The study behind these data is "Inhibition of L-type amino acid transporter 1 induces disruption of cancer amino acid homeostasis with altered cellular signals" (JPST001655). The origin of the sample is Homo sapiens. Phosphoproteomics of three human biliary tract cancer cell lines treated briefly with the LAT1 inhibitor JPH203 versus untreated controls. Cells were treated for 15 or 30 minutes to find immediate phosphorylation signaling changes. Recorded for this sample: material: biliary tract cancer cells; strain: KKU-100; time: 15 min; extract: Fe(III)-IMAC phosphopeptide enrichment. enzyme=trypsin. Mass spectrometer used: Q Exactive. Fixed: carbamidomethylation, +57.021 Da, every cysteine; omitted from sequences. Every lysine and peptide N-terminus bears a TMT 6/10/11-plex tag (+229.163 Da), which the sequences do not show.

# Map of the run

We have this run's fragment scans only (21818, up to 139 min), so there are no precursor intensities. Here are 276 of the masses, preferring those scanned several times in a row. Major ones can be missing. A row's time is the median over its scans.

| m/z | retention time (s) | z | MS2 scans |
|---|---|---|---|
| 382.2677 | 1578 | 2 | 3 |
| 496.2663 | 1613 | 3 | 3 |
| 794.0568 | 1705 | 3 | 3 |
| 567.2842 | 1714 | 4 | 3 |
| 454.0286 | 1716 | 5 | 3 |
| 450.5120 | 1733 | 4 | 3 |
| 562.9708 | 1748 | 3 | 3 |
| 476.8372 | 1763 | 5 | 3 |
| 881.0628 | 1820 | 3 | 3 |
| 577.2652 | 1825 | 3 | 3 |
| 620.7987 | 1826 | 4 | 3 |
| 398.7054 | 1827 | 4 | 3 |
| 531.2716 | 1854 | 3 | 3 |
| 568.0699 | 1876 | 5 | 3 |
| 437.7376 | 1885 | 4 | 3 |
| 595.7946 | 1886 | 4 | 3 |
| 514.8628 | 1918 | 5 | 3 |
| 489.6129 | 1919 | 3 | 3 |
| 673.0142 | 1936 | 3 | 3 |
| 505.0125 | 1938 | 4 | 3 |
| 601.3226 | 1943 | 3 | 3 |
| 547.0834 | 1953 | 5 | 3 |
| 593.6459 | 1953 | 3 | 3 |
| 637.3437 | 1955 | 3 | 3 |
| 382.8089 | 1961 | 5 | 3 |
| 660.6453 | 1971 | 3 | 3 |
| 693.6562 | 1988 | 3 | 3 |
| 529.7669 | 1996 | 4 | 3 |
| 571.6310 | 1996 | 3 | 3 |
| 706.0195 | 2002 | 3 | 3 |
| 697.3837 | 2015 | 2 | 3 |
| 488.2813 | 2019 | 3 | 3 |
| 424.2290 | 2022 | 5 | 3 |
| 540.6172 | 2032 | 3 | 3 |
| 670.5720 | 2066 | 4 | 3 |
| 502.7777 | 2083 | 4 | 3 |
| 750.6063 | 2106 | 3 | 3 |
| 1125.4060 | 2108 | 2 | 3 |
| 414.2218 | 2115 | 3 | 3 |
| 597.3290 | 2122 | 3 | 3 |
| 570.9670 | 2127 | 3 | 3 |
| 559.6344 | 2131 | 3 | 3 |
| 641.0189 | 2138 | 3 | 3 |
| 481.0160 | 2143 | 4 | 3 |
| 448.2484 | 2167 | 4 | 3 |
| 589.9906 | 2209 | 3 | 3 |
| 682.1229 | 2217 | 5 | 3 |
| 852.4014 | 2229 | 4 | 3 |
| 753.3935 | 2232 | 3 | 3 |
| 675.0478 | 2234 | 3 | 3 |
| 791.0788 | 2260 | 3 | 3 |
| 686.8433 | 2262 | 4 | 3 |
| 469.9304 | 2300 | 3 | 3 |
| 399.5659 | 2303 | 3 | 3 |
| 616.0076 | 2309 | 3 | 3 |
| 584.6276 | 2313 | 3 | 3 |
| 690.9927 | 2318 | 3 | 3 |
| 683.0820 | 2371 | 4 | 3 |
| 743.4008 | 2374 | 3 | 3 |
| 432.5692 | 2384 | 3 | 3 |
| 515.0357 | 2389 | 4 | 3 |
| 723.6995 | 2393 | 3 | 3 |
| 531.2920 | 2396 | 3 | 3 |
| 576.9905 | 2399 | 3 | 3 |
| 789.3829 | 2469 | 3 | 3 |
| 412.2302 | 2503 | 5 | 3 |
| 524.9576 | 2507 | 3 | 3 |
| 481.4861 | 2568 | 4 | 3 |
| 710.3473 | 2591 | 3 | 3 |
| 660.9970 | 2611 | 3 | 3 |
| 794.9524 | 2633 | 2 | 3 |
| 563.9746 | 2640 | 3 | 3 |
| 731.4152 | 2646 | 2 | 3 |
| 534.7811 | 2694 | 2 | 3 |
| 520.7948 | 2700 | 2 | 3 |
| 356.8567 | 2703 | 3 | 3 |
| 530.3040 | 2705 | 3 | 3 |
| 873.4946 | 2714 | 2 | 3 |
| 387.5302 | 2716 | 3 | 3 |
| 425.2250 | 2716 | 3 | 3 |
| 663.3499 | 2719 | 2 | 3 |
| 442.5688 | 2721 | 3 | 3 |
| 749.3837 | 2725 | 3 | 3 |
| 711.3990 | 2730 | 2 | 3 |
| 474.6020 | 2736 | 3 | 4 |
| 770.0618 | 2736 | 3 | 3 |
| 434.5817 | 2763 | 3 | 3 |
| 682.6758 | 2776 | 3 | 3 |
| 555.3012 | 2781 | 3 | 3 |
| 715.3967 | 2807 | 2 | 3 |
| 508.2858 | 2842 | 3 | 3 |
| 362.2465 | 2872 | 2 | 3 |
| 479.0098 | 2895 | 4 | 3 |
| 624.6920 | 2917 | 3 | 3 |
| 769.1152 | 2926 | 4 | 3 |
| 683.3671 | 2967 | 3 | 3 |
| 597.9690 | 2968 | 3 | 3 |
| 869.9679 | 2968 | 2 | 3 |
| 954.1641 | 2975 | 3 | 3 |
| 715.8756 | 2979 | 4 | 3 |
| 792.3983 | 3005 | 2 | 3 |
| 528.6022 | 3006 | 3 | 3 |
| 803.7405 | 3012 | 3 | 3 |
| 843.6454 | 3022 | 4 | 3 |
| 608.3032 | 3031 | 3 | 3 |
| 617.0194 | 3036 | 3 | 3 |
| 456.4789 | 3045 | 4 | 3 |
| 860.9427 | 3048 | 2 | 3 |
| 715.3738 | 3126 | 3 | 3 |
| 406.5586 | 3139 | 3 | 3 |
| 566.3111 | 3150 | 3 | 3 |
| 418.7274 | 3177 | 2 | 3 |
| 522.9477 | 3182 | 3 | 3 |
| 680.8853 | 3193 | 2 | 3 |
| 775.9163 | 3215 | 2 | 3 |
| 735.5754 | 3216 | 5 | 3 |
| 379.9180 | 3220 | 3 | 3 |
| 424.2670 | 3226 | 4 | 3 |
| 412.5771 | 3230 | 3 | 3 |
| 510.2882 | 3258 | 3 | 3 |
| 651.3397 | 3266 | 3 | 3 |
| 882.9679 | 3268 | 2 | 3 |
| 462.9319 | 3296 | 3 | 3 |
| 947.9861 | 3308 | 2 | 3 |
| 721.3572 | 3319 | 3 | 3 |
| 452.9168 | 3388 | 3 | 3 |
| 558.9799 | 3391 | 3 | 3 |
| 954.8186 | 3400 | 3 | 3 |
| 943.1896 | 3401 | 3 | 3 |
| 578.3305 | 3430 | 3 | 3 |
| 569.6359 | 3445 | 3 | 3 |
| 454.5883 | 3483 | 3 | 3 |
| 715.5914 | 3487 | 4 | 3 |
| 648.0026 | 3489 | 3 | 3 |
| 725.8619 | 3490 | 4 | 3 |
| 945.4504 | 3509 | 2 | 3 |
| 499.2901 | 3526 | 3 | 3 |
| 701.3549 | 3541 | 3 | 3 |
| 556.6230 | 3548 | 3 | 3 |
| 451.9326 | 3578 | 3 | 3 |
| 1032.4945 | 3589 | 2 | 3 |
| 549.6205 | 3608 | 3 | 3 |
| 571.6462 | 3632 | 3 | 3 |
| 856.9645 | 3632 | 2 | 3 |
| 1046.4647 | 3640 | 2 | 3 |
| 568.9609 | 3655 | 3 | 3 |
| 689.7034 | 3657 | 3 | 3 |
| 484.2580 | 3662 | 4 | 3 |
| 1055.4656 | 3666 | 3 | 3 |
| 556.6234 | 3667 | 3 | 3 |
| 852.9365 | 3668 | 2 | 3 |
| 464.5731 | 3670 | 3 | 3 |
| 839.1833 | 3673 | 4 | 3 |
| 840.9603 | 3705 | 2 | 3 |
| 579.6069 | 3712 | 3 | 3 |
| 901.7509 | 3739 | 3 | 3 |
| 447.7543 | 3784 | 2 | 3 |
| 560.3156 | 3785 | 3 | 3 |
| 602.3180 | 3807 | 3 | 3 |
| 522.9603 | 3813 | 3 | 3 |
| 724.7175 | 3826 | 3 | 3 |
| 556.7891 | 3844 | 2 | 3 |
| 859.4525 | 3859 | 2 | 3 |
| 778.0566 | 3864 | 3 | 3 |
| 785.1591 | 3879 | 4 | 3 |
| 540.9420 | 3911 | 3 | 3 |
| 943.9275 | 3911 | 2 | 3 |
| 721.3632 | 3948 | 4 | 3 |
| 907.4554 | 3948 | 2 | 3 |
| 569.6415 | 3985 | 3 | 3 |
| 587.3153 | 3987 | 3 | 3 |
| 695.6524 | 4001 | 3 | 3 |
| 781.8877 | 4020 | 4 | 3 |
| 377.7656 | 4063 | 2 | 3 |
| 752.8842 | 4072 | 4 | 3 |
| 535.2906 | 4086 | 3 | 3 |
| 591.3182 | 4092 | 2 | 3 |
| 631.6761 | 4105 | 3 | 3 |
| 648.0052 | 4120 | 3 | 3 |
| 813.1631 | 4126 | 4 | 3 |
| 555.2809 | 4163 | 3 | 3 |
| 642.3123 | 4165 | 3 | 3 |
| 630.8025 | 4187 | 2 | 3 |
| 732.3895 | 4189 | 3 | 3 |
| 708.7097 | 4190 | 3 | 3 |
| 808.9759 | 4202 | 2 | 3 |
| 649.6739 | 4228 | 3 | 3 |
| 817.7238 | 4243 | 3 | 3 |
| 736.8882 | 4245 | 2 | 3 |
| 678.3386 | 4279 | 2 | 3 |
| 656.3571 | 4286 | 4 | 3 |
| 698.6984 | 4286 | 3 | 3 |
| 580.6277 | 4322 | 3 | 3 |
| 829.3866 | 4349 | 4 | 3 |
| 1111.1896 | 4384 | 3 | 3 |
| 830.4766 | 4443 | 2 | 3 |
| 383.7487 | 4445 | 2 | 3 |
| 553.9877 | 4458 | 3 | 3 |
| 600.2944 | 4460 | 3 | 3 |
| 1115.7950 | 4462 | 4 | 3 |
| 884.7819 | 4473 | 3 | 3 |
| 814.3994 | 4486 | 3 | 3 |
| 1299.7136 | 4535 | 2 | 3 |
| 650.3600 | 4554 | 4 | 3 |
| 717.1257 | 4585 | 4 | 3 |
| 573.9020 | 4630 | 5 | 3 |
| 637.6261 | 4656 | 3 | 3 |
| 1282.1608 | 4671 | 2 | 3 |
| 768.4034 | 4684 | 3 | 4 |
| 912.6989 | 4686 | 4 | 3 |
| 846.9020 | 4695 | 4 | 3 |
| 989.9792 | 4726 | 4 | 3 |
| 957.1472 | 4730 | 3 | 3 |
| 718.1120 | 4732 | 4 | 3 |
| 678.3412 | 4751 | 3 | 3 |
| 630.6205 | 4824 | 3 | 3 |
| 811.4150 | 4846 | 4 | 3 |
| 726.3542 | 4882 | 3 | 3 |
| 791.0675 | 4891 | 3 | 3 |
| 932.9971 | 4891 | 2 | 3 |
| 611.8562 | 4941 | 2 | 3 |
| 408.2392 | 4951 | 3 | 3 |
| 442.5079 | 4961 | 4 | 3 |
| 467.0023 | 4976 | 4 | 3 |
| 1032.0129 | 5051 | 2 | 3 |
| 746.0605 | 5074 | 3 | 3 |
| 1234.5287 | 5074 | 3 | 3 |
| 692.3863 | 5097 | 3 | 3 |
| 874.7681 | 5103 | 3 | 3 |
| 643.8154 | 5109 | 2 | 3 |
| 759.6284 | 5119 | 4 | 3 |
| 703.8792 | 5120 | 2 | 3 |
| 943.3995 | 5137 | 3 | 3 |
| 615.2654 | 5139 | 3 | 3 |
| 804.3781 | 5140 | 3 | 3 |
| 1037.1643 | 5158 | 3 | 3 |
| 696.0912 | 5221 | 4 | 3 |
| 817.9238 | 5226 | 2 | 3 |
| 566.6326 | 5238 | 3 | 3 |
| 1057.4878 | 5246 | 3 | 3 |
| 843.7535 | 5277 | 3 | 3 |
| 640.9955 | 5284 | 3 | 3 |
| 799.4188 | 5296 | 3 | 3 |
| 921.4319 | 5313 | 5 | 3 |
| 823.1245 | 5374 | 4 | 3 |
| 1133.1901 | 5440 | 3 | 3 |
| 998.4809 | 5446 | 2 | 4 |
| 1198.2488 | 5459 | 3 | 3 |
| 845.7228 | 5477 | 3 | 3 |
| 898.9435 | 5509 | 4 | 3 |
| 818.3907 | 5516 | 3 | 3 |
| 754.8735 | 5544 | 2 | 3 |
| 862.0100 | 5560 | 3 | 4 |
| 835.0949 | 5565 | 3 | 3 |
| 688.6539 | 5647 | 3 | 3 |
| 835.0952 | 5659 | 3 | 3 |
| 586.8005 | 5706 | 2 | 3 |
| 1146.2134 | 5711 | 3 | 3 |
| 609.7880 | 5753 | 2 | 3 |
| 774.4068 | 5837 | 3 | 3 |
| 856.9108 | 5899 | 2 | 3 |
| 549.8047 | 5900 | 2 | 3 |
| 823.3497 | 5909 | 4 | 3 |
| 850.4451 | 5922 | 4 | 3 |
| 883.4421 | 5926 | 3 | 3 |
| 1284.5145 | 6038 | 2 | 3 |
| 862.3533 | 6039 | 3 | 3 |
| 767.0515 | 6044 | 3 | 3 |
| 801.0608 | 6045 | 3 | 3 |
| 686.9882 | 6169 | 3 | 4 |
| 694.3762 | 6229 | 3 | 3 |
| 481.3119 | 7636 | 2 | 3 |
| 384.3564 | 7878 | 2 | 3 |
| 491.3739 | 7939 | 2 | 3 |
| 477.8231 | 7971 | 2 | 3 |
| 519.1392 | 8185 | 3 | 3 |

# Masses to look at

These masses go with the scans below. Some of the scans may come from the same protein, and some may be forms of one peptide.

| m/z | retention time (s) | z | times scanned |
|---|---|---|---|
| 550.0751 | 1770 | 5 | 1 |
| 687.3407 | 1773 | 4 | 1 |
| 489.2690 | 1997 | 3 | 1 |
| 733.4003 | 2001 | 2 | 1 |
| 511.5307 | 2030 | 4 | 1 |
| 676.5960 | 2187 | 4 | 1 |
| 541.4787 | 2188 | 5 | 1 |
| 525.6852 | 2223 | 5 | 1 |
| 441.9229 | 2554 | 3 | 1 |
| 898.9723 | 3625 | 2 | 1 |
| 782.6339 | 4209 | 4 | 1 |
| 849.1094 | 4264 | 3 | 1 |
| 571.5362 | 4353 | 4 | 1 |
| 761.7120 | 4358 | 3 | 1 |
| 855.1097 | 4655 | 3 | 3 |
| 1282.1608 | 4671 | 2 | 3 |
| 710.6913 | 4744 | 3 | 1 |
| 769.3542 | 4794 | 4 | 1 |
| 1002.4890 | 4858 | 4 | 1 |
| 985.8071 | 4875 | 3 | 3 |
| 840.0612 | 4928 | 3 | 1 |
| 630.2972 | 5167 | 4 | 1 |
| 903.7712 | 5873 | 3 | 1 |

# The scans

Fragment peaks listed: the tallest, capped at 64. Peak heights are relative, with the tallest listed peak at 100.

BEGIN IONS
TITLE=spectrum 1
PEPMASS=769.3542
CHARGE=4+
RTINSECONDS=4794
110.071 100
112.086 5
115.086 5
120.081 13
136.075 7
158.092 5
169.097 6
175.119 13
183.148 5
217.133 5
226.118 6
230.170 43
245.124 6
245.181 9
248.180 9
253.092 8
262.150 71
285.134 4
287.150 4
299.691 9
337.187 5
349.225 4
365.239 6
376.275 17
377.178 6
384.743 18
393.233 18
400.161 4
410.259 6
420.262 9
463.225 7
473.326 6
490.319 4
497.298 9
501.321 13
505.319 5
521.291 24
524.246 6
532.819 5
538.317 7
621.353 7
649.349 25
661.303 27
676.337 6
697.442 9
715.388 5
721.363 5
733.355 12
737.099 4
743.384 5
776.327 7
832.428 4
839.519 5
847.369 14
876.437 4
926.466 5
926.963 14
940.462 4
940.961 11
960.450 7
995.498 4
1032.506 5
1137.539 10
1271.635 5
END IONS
Call: YQQPFEDFRIS[+79.9663]QEHLADHFDSR, probability 99%
Source protein: 1-phosphatidylinositol 4,5-bisphosphate phosphodiesterase gamma-1 (PLCG1, P19174)
Peak assignments:
110.071,imm(H)
112.086,imm(R-NH3)
120.081,imm(F)
136.075,imm(Y)
158.092,y1-NH3
175.119,y1
226.118,int QP
230.170,cleaved tag
245.124,y2-NH3
253.092,int DH
262.150,y2
285.134,int HF
365.239,a1
377.178,y3
393.233,b1
400.161,int DHF
521.291,b2
524.246,y4
621.353,a3
649.349,b3
661.303,y5
776.327,y6
847.369,y7
876.437,b5-NH3
940.462,b13-H3PO4 2+
960.450,y8
1137.539,b7

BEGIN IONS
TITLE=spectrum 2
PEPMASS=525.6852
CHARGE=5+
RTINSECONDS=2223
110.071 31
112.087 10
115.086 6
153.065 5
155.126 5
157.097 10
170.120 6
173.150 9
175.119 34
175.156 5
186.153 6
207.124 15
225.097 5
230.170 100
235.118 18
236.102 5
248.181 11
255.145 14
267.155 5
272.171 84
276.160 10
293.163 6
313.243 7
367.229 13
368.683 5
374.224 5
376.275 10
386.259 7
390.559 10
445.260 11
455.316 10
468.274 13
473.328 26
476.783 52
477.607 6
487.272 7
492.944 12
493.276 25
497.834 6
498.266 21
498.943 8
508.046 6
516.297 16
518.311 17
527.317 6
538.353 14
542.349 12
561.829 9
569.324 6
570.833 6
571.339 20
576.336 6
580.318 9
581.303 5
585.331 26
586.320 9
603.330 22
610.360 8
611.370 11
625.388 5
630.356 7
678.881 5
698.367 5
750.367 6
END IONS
Call: HTTENKPHSPKT[+79.9663]PEPR selected as M+1, probability 70%; HTTENKPHS[+79.9663]PKTPEPR selected as M+1, probability 25%
The peaks do not settle the modification site.
Source protein: Protein PMS2CL (PMS2CL, Q68D20) (or a close relative)
Peak assignments for the first candidate:
110.071,imm(H)
112.087,imm(R-NH3)
175.119,y1
230.170,cleaved tag
255.145,y2-NH3
272.171,y2
276.160,b3-H2O 2+
367.229,b1
390.559,b6 3+
468.274,b2
498.266,y4
518.311,y7-H3PO4 2+
542.349,int SPK
561.829,y8-H3PO4 2+
569.324,b3
576.336,b6-H2O 2+
581.303,y5-H3PO4
585.331,b6 2+
630.356,y9-H3PO4 2+
678.881,y10-H3PO4 2+
698.367,b4

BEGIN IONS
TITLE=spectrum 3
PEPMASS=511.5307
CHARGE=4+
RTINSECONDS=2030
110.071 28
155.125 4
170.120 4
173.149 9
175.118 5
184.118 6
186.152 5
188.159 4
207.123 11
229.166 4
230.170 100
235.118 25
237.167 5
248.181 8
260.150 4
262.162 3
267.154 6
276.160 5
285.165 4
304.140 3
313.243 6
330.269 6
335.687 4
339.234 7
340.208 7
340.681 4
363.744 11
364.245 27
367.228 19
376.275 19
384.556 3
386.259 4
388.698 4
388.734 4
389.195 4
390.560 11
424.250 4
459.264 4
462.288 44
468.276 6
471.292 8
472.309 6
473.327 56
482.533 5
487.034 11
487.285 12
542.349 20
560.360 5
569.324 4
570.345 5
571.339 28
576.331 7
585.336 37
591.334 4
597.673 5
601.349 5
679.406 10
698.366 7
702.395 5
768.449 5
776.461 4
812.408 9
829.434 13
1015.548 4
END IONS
Call: HTTENKPHS[+79.9663]PK, probability 99%
Source protein: Protein PMS2CL (PMS2CL, Q68D20) (or a close relative)
Peak assignments:
110.071,imm(H)
184.118,b1 2+
207.123,int PH-CO
230.170,cleaved tag
235.118,int PH
237.167,y2 2+
276.160,b3-H2O 2+
285.165,b3 2+
339.234,a1
340.208,y4-H3PO4 2+
340.681,b4-H2O 2+
367.228,b1
376.275,y1
388.734,y5-H3PO4 2+
389.195,y4 2+
390.560,b6 3+
468.276,b2
472.309,int NK
473.327,y2
487.034,precursor-H3PO4 4+
487.285,precursor-H3PO4 4+ isotope
542.349,y3-H3PO4
569.324,b3
576.331,b6-H2O 2+
585.336,b6 2+
601.349,int ENK
679.406,y4-H3PO4
698.366,b4
702.395,b8 2+
776.461,y5-H3PO4
812.408,b5

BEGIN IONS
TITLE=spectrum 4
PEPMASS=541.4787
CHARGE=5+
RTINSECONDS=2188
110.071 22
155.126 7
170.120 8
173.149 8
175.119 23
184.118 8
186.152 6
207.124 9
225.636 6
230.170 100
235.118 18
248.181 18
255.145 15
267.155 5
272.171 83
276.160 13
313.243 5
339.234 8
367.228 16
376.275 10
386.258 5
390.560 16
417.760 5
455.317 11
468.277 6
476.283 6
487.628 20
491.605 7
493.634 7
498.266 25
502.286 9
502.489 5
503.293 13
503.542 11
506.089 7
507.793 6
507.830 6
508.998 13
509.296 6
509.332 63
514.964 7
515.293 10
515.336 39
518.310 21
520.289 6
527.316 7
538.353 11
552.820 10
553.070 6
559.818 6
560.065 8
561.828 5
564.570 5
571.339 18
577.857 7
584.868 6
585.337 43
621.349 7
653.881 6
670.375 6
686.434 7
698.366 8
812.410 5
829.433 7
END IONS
Against scan 3, this peptide measures about 660.26 Da heavier. Recurring here: scan 3's b1, b1 2+, b2, b4, b5, b6 2+ and b6 3+.
Call: HTTENKPHS[+79.9663]PKT[+79.9663]PEPR, probability 98%
Source protein: Protein PMS2CL (PMS2CL, Q68D20) (or a close relative)
Peak assignments:
110.071,imm(H)
175.119,y1
184.118,b1 2+
225.636,b2-H2O 2+
230.170,cleaved tag
255.145,y2-NH3
272.171,y2
276.160,b3-H2O 2+
339.234,a1
367.228,b1
390.560,b6 3+
468.277,b2
498.266,y4
518.310,y7-H3PO4 2+
585.337,b6 2+
670.375,a4
698.366,b4
812.410,b5

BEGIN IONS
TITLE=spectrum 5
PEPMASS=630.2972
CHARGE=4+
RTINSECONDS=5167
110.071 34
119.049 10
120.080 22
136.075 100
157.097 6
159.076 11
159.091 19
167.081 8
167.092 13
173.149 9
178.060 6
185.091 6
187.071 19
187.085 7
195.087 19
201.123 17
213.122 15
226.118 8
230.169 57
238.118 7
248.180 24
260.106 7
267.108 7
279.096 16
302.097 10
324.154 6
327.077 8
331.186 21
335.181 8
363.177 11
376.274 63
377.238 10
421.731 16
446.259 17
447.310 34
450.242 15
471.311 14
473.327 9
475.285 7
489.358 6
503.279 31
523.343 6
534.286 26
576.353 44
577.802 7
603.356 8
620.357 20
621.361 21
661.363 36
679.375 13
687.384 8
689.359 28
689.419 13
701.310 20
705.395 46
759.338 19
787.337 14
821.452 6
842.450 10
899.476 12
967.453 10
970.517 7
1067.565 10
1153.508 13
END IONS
Call: FS[+79.9663]GWYDADLSPAGHEEAK, probability 99%
Source protein: Phosphoglycerate mutase 1 (PGAM1, P18669)
Peak assignments:
110.071,imm(H)
120.080,imm(F)
136.075,imm(Y)
157.097,int SP-CO
159.076,int DA-CO
159.091,imm(W)
167.081,int SP-H2O
167.092,int GH-CO
185.091,int SP
187.071,int DA
195.087,int GH
201.123,int LS
226.118,int PAG
230.169,cleaved tag
267.108,int HE
279.096,int YD
302.097,int DAD
363.177,int PAGH
376.274,y1
377.238,b1
421.731,y5 2+
446.259,b2-H3PO4
447.310,y2
450.242,y6 2+
503.279,b3-H3PO4
534.286,y8 2+
576.353,y3
577.802,y9 2+
687.384,y4-H2O
689.359,b4-H3PO4
705.395,y4
759.338,a4
787.337,b4
842.450,y5
899.476,y6
967.453,b6-H3PO4
970.517,y7
1067.565,y8
1153.508,b8-H3PO4

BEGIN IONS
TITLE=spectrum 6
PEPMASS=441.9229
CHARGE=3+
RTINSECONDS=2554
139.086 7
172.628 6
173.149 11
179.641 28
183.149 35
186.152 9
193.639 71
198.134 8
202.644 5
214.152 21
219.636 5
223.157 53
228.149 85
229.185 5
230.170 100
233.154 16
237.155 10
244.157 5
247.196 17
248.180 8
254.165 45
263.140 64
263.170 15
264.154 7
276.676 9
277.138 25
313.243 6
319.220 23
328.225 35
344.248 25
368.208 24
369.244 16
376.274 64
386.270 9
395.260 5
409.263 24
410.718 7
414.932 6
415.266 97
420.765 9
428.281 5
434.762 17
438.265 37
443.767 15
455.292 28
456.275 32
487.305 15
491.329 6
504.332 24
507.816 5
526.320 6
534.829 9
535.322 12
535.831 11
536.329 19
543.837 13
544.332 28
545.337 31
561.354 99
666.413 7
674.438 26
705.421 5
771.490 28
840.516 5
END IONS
Call: RS[+79.9663]PLGQK, probability 99%
Source protein: Protein PMS2CL (PMS2CL, Q68D20) (or a close relative)
Peak assignments:
193.639,b1 2+
228.149,b2-H3PO4 2+
230.170,cleaved tag
244.157,y2-NH3 2+
276.676,b3-H3PO4 2+
277.138,b2 2+
376.274,y1
386.270,b1
409.263,precursor-H3PO4 3+
410.718,b5 2+
455.292,b2-H3PO4
487.305,y2-NH3
504.332,y2
544.332,y3-NH3
561.354,y3
674.438,y4
771.490,y5
840.516,y6-H3PO4

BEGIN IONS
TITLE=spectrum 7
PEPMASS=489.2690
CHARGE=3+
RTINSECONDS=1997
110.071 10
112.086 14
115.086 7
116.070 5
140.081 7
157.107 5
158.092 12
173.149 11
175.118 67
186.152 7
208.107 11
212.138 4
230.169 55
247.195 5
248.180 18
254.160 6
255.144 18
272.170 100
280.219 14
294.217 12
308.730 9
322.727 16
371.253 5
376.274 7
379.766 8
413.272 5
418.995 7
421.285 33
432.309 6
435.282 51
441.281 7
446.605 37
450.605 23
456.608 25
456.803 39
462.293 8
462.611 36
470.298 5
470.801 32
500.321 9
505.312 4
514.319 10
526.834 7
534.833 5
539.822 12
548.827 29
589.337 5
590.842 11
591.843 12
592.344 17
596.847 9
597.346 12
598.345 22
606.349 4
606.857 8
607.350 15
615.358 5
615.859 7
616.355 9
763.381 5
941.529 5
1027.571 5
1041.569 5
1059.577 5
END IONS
Call: KGPQASS[+79.9663]PR, probability 95%
Source protein: RNA exonuclease 1 homolog (REXO1, Q8N1G1)
Peak assignments:
112.086,imm(R-NH3)
157.107,y1-H2O
158.092,y1-NH3
175.118,y1
230.169,cleaved tag
254.160,y2-H2O
255.144,y2-NH3
272.170,y2
294.217,b1 2+
322.727,b2 2+
371.253,b3 2+
435.282,b4 2+
456.608,precursor-H3PO4 3+
470.801,b5 2+
505.312,b6-H2O 2+
514.319,b6 2+
548.827,b7-H3PO4 2+

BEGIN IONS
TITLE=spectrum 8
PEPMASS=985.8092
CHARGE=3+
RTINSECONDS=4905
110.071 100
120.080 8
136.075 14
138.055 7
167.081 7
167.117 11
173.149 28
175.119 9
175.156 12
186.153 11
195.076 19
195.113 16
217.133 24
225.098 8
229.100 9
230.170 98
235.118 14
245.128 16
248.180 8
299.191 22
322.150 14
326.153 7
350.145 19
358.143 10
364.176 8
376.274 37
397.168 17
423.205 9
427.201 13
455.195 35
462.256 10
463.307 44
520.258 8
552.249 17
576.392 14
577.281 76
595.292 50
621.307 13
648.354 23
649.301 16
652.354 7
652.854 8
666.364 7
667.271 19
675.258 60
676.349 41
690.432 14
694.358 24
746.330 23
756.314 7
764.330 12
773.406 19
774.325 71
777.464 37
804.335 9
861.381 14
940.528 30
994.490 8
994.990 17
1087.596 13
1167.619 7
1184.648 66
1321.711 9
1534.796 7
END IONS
Call: S[+79.9663]YDVPPPPMEPDHPFYSNISK, probability 99%
Source protein: Phosphoglycerate mutase 1 (PGAM1, P18669) (or a close relative)
Peak assignments:
110.071,imm(H)
120.080,imm(F)
136.075,imm(Y)
167.117,int PP-CO
195.113,int PP
217.133,int PF-CO
229.100,int PM
230.170,cleaved tag
235.118,int HP
245.128,int PF
326.153,int PPM
350.145,int PDH
358.143,int PME
376.274,y1
397.168,b1
423.205,int PPPM
455.195,int PPME
462.256,b2-H3PO4
463.307,y2
520.258,int PPPPM
552.249,int PPPME
576.392,y3
577.281,b3-H3PO4
649.301,int PPPPME
652.354,y9-H2O 2+
652.854,y9-H2O 2+ isotope
667.271,int PPMEPD
675.258,b3
676.349,b4-H3PO4
690.432,y4
746.330,a4
756.314,b4-H2O
773.406,b5-H3PO4
774.325,b4
777.464,y5
940.528,y6
994.490,y15 2+
994.990,y15 2+ isotope
1087.596,y7
1167.619,y8-NH3
1184.648,y8
1321.711,y9

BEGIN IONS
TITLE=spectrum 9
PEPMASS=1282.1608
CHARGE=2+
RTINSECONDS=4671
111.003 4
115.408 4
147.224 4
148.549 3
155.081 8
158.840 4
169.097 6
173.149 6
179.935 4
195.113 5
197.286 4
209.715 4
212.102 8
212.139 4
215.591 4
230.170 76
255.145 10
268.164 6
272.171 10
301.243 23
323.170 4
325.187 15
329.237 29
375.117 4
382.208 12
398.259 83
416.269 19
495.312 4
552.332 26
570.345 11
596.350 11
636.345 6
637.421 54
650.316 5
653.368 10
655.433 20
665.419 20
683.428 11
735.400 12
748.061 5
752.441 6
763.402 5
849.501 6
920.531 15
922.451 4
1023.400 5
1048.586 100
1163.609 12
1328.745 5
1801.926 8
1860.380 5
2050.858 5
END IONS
Call: VSPGLPS[+79.9663]PNLEN[+0.9840]GAPAVGPVQPR, probability 85%
Source protein: LIM domain-containing protein 1 (LIMD1, Q9UGP4)
Peak assignments:
155.081,int PG
169.097,int AP
212.102,int PN
230.170,cleaved tag
255.145,y2-NH3
268.164,int PGL
272.171,y2
301.243,a1
325.187,int PNL
329.237,b1
382.208,int GPVQ
398.259,b2-H2O
416.269,b2
495.312,b3-H2O
552.332,b4-H2O
570.345,b4
596.350,y5
636.345,y6-NH3
653.368,y6
655.433,a5
665.419,b5-H2O
683.428,b5
752.441,y7
849.501,b7-H3PO4
920.531,y9
1048.586,y11
1163.609,y12

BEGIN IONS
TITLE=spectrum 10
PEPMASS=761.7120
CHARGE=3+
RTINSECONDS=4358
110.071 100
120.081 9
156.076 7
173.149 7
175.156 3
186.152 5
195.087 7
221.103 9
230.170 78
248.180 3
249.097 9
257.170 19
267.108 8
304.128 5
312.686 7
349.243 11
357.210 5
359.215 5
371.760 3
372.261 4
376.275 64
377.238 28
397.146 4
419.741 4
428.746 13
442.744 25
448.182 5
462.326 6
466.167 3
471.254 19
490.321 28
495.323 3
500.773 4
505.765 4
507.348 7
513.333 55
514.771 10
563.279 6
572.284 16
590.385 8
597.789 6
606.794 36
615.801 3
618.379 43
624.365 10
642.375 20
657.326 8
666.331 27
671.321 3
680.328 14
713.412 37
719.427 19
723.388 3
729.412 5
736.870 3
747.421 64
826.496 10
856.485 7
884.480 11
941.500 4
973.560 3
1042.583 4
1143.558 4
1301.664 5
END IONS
Call: FLQEHGSDS[+79.9663]FLAEHK, probability 99%
Source protein: Peptidyl-prolyl cis-trans isomerase FKBP3 (FKBP3, Q00688)
Peak assignments:
110.071,imm(H)
120.081,imm(F)
195.087,int HG
230.170,cleaved tag
249.097,int EH-H2O
257.170,y2 2+
267.108,int EH
312.686,y3-H2O 2+
349.243,a1
357.210,y4 2+
376.275,y1
377.238,b1
397.146,int HGSD
442.744,b5 2+
462.326,a2
471.254,b6 2+
490.321,b2
495.323,y2-H2O
505.765,b7-H2O 2+
513.333,y2
514.771,b7 2+
563.279,b8-H2O 2+
572.284,b8 2+
590.385,a3
606.794,b9-H3PO4 2+
618.379,b3
624.365,y3-H2O
642.375,y3
680.328,b10-H3PO4 2+
713.412,y4
719.427,a4
729.412,b4-H2O
736.870,b11-H3PO4 2+
747.421,b4
826.496,y5
856.485,a5
884.480,b5
941.500,b6
973.560,y6
1042.583,y7-H3PO4
1143.558,b8
1301.664,y10-H3PO4

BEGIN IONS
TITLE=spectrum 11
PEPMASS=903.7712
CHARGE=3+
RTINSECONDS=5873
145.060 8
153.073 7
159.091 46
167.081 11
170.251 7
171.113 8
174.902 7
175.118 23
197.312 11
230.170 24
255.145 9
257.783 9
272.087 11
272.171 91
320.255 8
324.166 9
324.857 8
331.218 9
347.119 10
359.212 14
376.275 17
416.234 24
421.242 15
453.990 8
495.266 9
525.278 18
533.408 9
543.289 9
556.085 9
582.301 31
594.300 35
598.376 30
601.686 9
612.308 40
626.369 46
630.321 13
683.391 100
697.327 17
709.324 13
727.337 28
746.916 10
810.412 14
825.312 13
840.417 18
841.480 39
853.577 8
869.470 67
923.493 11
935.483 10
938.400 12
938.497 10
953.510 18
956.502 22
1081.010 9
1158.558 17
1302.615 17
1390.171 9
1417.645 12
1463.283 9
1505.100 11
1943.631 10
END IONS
Call: EGPLGWSSDGSLGSVLLDSPSS[+79.9663]PR, probability 50%; EGPLGWSSDGSLGSVLLDS[+79.9663]PSSPR, probability 40%; EGPLGWSSDGSLGSVLLDSPS[+79.9663]SPR, probability 5%
The peaks do not settle the modification site.
Source protein: LIM domain-containing protein 1 (LIMD1, Q9UGP4)
Peak assignments for the first candidate:
145.060,int GS
159.091,imm(W)
171.113,int LG
175.118,y1
230.170,cleaved tag
255.145,y2-NH3
272.171,y2
331.218,a1
347.119,int SSDG
359.212,b1
416.234,b2
525.278,y5-H3PO4
598.376,a4
612.308,y6-H3PO4
626.369,b4
683.391,b5
727.337,y7-H3PO4
825.312,y7
840.417,y8-H3PO4
841.480,a6
869.470,b6
938.400,y8
938.497,b7-H2O
953.510,y9-H3PO4
956.502,b7
1158.558,b9
1302.615,b11

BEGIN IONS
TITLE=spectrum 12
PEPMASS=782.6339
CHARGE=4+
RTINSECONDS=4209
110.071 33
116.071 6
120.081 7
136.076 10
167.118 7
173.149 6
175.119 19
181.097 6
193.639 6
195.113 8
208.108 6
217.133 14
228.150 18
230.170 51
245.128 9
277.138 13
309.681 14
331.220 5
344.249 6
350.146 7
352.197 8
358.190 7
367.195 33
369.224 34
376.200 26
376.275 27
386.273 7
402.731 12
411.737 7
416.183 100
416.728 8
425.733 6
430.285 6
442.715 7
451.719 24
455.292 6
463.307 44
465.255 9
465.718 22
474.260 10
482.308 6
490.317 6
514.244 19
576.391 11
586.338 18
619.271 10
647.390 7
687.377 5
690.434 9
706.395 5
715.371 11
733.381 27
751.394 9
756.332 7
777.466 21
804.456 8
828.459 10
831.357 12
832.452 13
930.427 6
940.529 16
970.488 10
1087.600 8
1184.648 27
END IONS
Compared with scan 8, the neutral mass is about 172.10 Da heavier. The peaks in common include that scan's y1, y2, y3, y4, y5, y6, y7 and y8.
Call: RS[+79.9663]YDVPPPPM[+15.9949]EPDHPFYSNISK, probability 99%
Source protein: Phosphoglycerate mutase 1 (PGAM1, P18669) (or a close relative)
Peak assignments:
110.071,imm(H)
120.081,imm(F)
136.076,imm(Y)
167.118,int PP-CO
193.639,b1 2+
195.113,int PP
217.133,int PF-CO
228.150,b2-H3PO4 2+
230.170,cleaved tag
245.128,int PF
277.138,b2 2+
309.681,b3-H3PO4 2+
350.146,int PDH
367.195,b4-H3PO4 2+
376.275,y1
386.273,b1
416.183,b4 2+
416.728,b5-H3PO4 2+
455.292,b2-H3PO4
463.307,y2
465.255,b6-H3PO4 2+
465.718,b5 2+
514.244,b6 2+
576.391,y3
690.434,y4
733.381,b4-H3PO4
777.466,y5
831.357,b4
832.452,b5-H3PO4
930.427,b5
940.529,y6
1087.600,y7
1184.648,y8

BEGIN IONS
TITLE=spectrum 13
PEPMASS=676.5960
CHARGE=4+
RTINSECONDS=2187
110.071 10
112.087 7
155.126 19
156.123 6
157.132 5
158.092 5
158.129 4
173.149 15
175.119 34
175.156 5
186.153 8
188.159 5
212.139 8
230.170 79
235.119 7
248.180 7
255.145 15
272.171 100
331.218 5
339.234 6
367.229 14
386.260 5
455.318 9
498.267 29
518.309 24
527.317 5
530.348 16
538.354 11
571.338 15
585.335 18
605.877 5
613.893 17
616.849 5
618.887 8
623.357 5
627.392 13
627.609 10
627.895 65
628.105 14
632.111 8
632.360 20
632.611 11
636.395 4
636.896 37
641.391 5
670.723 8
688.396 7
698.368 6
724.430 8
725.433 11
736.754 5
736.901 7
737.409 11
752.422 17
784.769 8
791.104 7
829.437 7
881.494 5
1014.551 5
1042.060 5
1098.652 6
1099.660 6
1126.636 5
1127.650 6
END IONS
Same neutral mass as scan 4, in a different charge state and at about the same time. The peaks in common include that scan's b1, b4, b6 2+, y1, y2 and y4.
Call: HTTENKPHS[+79.9663]PKT[+79.9663]PEPR, probability 90%
Source protein: Protein PMS2CL (PMS2CL, Q68D20) (or a close relative)
Peak assignments:
110.071,imm(H)
112.087,imm(R-NH3)
158.092,y1-NH3
175.119,y1
230.170,cleaved tag
255.145,y2-NH3
272.171,y2
339.234,a1
367.229,b1
498.267,y4
518.309,y7-H3PO4 2+
585.335,b6 2+
698.368,b4
736.901,b9-H3PO4 2+
737.409,b9-H3PO4 2+ isotope

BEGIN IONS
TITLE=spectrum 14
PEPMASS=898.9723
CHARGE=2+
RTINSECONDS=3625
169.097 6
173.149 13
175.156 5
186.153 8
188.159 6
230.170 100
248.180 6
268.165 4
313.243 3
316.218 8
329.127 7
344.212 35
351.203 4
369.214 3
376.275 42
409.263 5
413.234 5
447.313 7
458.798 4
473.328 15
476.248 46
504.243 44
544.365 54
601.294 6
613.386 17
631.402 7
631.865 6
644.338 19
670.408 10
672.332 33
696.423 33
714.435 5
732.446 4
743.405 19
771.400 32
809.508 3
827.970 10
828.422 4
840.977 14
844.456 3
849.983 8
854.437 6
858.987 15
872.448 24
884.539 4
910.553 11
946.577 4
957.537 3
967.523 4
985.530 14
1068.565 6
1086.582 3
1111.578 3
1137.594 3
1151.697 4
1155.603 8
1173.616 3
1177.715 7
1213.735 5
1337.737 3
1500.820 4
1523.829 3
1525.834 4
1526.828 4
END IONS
Call: NCPAVTLTS[+79.9663]PAK, probability 95%
Source protein: Transcription factor 20 (TCF20, Q9UGU0)
Peak assignments:
169.097,int PA
230.170,cleaved tag
268.165,int PAV
316.218,a1
329.127,int CPA
344.212,b1
369.214,int PAVT
376.275,y1
447.313,y2
476.248,a2
504.243,b2
544.365,y3
601.294,b3
613.386,y4-H3PO4
644.338,a4
672.332,b4
714.435,y5-H3PO4
743.405,a5
771.400,b5
844.456,a6
849.983,precursor-H3PO4 2+
854.437,b6-H2O
872.448,b6
957.537,a7
967.523,b7-H2O
985.530,b7
1068.565,b8-H2O
1086.582,b8
1155.603,b9-H3PO4

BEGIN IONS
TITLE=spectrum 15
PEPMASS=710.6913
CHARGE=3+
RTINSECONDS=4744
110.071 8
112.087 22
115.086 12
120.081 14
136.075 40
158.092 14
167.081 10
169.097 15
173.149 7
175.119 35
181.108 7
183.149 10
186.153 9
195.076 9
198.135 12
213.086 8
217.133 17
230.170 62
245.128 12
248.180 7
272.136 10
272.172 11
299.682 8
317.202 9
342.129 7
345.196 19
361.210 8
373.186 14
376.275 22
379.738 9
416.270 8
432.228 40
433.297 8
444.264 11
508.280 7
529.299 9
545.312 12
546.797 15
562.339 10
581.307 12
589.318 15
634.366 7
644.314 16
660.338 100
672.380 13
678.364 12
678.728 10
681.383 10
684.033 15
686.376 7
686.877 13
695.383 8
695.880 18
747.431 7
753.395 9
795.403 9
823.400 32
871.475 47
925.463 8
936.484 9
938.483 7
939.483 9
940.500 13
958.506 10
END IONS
Call: SDLDYIRS[+79.9663]PLPFQNR, probability 99%
Source protein: A-kinase anchor protein 9 (AKAP9, Q99996)
Peak assignments:
112.087,imm(R-NH3)
120.081,imm(F)
136.075,imm(Y)
158.092,y1-NH3
175.119,y1
217.133,int PF-CO
230.170,cleaved tag
245.128,int PF
272.136,y2-NH3
317.202,b1
373.186,int PFQ
432.228,b2
545.312,b3
546.797,b7 2+
581.307,b8-H3PO4 2+
644.314,y5-NH3
660.338,b4
686.376,b10-H3PO4 2+
686.877,y11-H3PO4 2+
795.403,a5
823.400,b5
871.475,y7
936.484,b6
940.500,y8-H3PO4

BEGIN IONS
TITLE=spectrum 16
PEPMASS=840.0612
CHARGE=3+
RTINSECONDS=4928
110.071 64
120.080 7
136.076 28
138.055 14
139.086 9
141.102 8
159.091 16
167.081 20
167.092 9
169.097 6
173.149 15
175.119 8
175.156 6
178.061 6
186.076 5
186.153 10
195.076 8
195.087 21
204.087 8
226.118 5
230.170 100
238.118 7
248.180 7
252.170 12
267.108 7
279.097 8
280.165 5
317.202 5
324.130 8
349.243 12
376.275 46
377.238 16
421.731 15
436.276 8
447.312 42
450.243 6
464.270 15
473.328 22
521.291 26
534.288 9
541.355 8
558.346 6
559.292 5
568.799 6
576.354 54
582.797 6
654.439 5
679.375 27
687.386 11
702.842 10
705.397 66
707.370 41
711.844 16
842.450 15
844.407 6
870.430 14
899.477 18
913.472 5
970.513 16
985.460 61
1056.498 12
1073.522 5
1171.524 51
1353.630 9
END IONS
Same neutral mass as scan 5, in a different charge state, but 4 min earlier. A modification may sit on another residue here, which would move the fragments between the two sites. Recurring here: scan 5's y3, y4, y5, y5 2+, y6, y6 2+, y7 and y8 2+.
Call: FSGWYDADLS[+79.9663]PAGHEEAK, probability 99%
Source protein: Phosphoglycerate mutase 1 (PGAM1, P18669)
Peak assignments:
110.071,imm(H)
120.080,imm(F)
136.076,imm(Y)
141.102,int PA-CO
159.091,imm(W)
167.092,int GH-CO
169.097,int PA
195.087,int GH
226.118,int PAG
230.170,cleaved tag
267.108,int HE
279.097,int YD
280.165,y3-NH3 2+
324.130,int GHE
349.243,a1
376.275,y1
377.238,b1
421.731,y5 2+
436.276,a2
447.312,y2
450.243,y6 2+
464.270,b2
521.291,b3
534.288,y8 2+
558.346,y3-H2O
568.799,y9-H3PO4 2+
576.354,y3
679.375,a4
687.386,y4-H2O
705.397,y4
707.370,b4
842.450,y5
870.430,b5
899.477,y6
970.513,y7
985.460,b6
1056.498,b7
1171.524,b8
1353.630,b10-H3PO4

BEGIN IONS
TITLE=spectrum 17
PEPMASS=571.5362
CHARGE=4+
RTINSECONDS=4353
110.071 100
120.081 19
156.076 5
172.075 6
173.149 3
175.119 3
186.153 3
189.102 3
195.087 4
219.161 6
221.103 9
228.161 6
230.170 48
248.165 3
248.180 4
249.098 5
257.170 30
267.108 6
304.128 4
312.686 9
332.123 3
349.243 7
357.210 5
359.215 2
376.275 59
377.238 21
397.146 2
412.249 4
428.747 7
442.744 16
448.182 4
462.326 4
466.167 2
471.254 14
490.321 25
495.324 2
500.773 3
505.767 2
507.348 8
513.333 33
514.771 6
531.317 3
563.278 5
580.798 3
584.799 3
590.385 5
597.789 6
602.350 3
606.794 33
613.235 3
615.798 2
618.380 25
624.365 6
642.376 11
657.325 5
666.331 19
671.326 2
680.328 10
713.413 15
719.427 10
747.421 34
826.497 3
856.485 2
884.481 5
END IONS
The same neutral mass as scan 10, at another charge and at about the same time. A modification may sit on another residue here, which would move the fragments between the two sites. Shared peaks include scan 10's b6 2+, y1, y2, y2 2+, y3, y4, y4 2+ and y5.
Call: FLQEHGS[+79.9663]DSFLAEHK, probability 70%; FLQEHGSDS[+79.9663]FLAEHK, probability 30%
The peaks do not settle the modification site.
Source protein: Peptidyl-prolyl cis-trans isomerase FKBP3 (FKBP3, Q00688)
Peak assignments for the first candidate:
110.071,imm(H)
120.081,imm(F)
195.087,int HG
230.170,cleaved tag
249.098,int EH-H2O
257.170,y2 2+
267.108,int EH
312.686,y3-H2O 2+
349.243,a1
357.210,y4 2+
376.275,y1
377.238,b1
442.744,b5 2+
462.326,a2
471.254,b6 2+
490.321,b2
495.324,y2-H2O
505.767,b7-H3PO4 2+
513.333,y2
563.278,b8-H3PO4 2+
590.385,a3
606.794,b9-H3PO4 2+
618.380,b3
624.365,y3-H2O
642.376,y3
680.328,b10-H3PO4 2+
713.413,y4
719.427,a4
747.421,b4
826.497,y5
856.485,a5
884.481,b5

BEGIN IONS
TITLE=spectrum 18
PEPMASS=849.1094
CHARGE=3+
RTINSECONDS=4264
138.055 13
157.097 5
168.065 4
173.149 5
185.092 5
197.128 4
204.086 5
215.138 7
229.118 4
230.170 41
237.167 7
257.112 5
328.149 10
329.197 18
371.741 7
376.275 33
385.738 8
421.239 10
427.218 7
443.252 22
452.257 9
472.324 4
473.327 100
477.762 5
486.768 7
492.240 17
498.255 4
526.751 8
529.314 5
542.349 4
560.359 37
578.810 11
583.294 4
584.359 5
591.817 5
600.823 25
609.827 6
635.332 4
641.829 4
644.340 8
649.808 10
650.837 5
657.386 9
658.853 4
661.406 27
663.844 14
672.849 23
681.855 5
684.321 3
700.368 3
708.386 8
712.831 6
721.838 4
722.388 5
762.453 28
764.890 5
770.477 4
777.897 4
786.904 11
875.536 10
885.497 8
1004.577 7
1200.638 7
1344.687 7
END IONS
Call: TRTS[+79.9663]IDSIDSGVELTTSPK, probability 50%; T[+79.9663]RTSIDSIDSGVELTTSPK, probability 30%; TRT[+79.9663]SIDSIDSGVELTTSPK, probability 15%
The peaks do not settle the modification site.
Source protein: Monocarboxylate transporter 7 (SLC16A6, O15403)
Peak assignments for the first candidate:
157.097,int GV
185.092,int SP
197.128,int LT-H2O
215.138,int LT
229.118,int ID
230.170,cleaved tag
237.167,y2 2+
329.197,b4-H3PO4 2+
376.275,y1
385.738,b5-H3PO4 2+
443.252,b6-H3PO4 2+
473.327,y2
486.768,b7-H3PO4 2+
492.240,b6 2+
526.751,b7-H2O 2+
542.349,y3-H2O
560.359,y3
583.294,b8-H2O 2+
600.823,b9-H3PO4 2+
644.340,b10-H3PO4 2+
649.808,b9 2+
657.386,b4-H3PO4
661.406,y4
672.849,b11-H3PO4 2+
684.321,b10-H2O 2+
712.831,b11-H2O 2+
721.838,b11 2+
722.388,b12-H3PO4 2+
762.453,y5
770.477,b5-H3PO4
786.904,b13-H3PO4 2+
875.536,y6
885.497,b6-H3PO4
1004.577,y7
1200.638,b9-H3PO4
1344.687,b11-H3PO4

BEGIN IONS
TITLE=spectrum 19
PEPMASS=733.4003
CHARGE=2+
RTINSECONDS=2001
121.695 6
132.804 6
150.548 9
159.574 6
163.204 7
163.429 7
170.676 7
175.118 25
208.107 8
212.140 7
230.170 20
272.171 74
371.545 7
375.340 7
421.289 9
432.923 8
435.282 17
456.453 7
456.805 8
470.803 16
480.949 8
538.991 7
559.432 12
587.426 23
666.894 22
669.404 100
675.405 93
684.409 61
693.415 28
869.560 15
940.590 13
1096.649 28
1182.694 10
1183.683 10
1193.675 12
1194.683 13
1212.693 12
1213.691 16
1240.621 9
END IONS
Same neutral mass as scan 7, at another charge and at about the same time. Recurring here: that scan's b4 2+, b5 2+, y1 and y2.
Call: KGPQASS[+79.9663]PR, probability 95%
Source protein: RNA exonuclease 1 homolog (REXO1, Q8N1G1)
Peak assignments:
175.118,y1
230.170,cleaved tag
272.171,y2
435.282,b4 2+
470.803,b5 2+
559.432,a1
587.426,b1
684.409,precursor-H3PO4 2+
869.560,b4
940.590,b5
1096.649,b7-H3PO4

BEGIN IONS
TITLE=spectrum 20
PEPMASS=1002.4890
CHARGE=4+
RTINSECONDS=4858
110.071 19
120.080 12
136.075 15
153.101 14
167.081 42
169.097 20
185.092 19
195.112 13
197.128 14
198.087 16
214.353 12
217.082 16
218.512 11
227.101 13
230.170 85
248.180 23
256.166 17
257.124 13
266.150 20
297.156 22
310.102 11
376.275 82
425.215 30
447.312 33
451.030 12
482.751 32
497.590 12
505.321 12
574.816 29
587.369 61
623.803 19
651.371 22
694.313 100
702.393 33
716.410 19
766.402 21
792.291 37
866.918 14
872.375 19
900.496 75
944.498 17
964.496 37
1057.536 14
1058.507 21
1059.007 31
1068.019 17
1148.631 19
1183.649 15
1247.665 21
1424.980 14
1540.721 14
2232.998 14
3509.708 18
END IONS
Call: unidentified

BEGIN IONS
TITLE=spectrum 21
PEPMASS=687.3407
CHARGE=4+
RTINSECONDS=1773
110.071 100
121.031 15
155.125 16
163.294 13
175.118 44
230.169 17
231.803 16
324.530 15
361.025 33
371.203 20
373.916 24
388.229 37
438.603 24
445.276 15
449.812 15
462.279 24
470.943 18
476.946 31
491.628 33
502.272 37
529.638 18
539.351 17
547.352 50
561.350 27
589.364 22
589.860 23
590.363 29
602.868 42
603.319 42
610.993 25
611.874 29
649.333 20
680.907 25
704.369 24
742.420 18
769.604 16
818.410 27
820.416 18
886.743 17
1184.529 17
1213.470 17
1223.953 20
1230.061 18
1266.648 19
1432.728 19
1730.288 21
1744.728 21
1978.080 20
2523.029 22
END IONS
Call: RKPGSHTHS[+79.9663]ASEDNTTNNVR, probability 35%; RKPGSHT[+79.9663]HSASEDNTTNNVR, probability 30%; RKPGSHTHSAS[+79.9663]EDNTTNNVR, probability 20%
The peaks do not settle the modification site.
Source protein: Protein jagged-1 (JAG1, P78504)
Peak assignments for the first candidate:
110.071,imm(H)
175.118,y1
230.169,cleaved tag
371.203,y3-NH3
388.229,y3
502.272,y4
561.350,b6 2+
602.868,b7-H2O 2+
603.319,y5
611.874,b7 2+
704.369,y6
818.410,y7

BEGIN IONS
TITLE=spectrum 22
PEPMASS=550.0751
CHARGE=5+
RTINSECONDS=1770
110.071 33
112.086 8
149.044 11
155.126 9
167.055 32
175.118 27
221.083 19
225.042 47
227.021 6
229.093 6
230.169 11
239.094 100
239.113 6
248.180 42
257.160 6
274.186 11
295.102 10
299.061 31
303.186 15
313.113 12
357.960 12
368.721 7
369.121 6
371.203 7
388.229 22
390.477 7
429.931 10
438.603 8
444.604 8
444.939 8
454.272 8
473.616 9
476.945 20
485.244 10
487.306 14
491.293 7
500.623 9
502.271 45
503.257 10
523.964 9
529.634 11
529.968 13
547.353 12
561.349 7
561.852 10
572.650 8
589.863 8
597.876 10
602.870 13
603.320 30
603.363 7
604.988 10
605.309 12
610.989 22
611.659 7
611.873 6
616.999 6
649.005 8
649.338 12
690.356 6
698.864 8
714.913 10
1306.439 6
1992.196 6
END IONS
Call: RKPGSHT[+79.9663]HSASEDNTTNNVR, probability 45%; RKPGSHTHS[+79.9663]ASEDNTTNNVR, probability 35%
The peaks do not settle the modification site.
Source protein: Protein jagged-1 (JAG1, P78504)
Peak assignments for the first candidate:
110.071,imm(H)
112.086,imm(R-NH3)
175.118,y1
230.169,cleaved tag
257.160,y2-NH3
274.186,y2
371.203,y3-NH3
388.229,y3
485.244,y4-NH3
502.271,y4
561.349,b6 2+
602.870,b7-H3PO4 2+
603.320,y5
605.309,b12 3+
714.913,b9-H3PO4 2+

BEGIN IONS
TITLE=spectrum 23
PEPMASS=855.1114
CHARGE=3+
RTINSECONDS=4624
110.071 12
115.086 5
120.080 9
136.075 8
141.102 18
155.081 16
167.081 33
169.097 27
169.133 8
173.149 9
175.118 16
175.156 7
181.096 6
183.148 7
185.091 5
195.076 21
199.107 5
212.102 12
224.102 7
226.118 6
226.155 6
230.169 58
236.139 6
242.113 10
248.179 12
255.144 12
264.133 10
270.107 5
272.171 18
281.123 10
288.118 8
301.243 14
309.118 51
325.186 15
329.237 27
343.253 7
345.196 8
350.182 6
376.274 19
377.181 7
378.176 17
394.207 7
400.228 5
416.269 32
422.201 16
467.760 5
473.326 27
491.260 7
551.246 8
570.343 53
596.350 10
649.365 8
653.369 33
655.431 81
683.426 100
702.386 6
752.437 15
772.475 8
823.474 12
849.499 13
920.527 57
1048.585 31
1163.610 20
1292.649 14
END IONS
The same neutral mass as scan 9, at another charge. The peaks in common include that scan's b5, y2, y5, y6, y7, y9, y11 and y12.
Call: VSPGLPS[+79.9663]PNLEN[+0.9840]GAPAVGPVQPR, probability 90%
Source protein: LIM domain-containing protein 1 (LIMD1, Q9UGP4)
Peak assignments:
141.102,int AP-CO
155.081,int PG
167.081,int SP-H2O
169.097,int AP
175.118,y1
185.091,int SP
212.102,int PN
224.102,int SPG-H2O
226.118,int QP
230.169,cleaved tag
242.113,int SPG
255.144,y2-NH3
272.171,y2
301.243,a1
325.186,int PNL
329.237,b1
400.228,y3
416.269,b2
570.343,b4
596.350,y5
653.369,y6
655.431,a5
683.426,b5
752.437,y7
823.474,y8
849.499,b7-H3PO4
920.527,y9
1048.585,y11
1163.610,y12
1292.649,y13

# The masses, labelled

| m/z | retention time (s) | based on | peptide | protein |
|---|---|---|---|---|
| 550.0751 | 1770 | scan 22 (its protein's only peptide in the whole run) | RKPGSHT[+79.9663]HSASEDNTTNNVR (site uncertain) | JAG1 (rests on one peptide) |
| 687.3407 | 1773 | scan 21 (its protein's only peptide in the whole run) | RKPGSHTHS[+79.9663]ASEDNTTNNVR (site uncertain) | JAG1 (rests on one peptide) |
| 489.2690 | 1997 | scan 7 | KGPQASS[+79.9663]PR | REXO1 |
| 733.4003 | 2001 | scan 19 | KGPQASS[+79.9663]PR | REXO1 |
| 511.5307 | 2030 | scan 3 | HTTENKPHS[+79.9663]PK | PMS2CL (or a close relative) |
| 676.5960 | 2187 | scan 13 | HTTENKPHS[+79.9663]PKT[+79.9663]PEPR | PMS2CL (or a close relative) |
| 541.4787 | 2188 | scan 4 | HTTENKPHS[+79.9663]PKT[+79.9663]PEPR | PMS2CL (or a close relative) |
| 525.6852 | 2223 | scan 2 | HTTENKPHSPKT[+79.9663]PEPR selected as M+1 (site uncertain) | PMS2CL (or a close relative) |
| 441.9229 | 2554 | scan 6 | RS[+79.9663]PLGQK | PMS2CL (or a close relative) |
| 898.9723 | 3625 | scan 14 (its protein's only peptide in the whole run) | NCPAVTLTS[+79.9663]PAK | TCF20 (rests on one peptide) |
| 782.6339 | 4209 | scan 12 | RS[+79.9663]YDVPPPPM[+15.9949]EPDHPFYSNISK | PGAM1 (or a close relative) |
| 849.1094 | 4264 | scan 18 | TRTS[+79.9663]IDSIDSGVELTTSPK (site uncertain) | SLC16A6 |
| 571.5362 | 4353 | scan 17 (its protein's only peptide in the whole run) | FLQEHGS[+79.9663]DSFLAEHK (site uncertain) | FKBP3 (rests on one peptide) |
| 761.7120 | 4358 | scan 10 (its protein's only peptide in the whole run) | FLQEHGSDS[+79.9663]FLAEHK | FKBP3 (rests on one peptide) |
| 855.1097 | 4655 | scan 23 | VSPGLPS[+79.9663]PNLEN[+0.9840]GAPAVGPVQPR | LIMD1 |
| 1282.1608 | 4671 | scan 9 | VSPGLPS[+79.9663]PNLEN[+0.9840]GAPAVGPVQPR | LIMD1 |
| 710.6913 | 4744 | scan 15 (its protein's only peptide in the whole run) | SDLDYIRS[+79.9663]PLPFQNR | AKAP9 (rests on one peptide) |
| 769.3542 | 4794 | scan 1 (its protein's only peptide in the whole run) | YQQPFEDFRIS[+79.9663]QEHLADHFDSR | PLCG1 (rests on one peptide) |
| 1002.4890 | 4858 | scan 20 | unknown | - |
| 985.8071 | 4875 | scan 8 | S[+79.9663]YDVPPPPMEPDHPFYSNISK | PGAM1 (or a close relative) |
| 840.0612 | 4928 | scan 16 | FSGWYDADLS[+79.9663]PAGHEEAK | PGAM1 |
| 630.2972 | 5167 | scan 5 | FS[+79.9663]GWYDADLSPAGHEEAK | PGAM1 |
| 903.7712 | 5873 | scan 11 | EGPLGWSSDGSLGSVLLDSPSS[+79.9663]PR (site uncertain) | LIMD1 |

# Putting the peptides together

- Scans 2, 3, 4, 6 and 13: 3 peptides of Protein PMS2CL (PMS2CL, Q68D20). These scans cover residues 42-64 of its 193 residues. Each could also come from a close relative.
- Scans 5, 8, 12 and 16: 3 peptides of Phosphoglycerate mutase 1 (PGAM1, P18669). These scans cover residues 22-39 and 117-138 of its 254 residues. 2 of the peptides could also come from a close relative.
- Scans 9, 11 and 23: 2 peptides of LIM domain-containing protein 1 (LIMD1, Q9UGP4). These scans cover residues 271-293 and 403-426 of its 676 residues.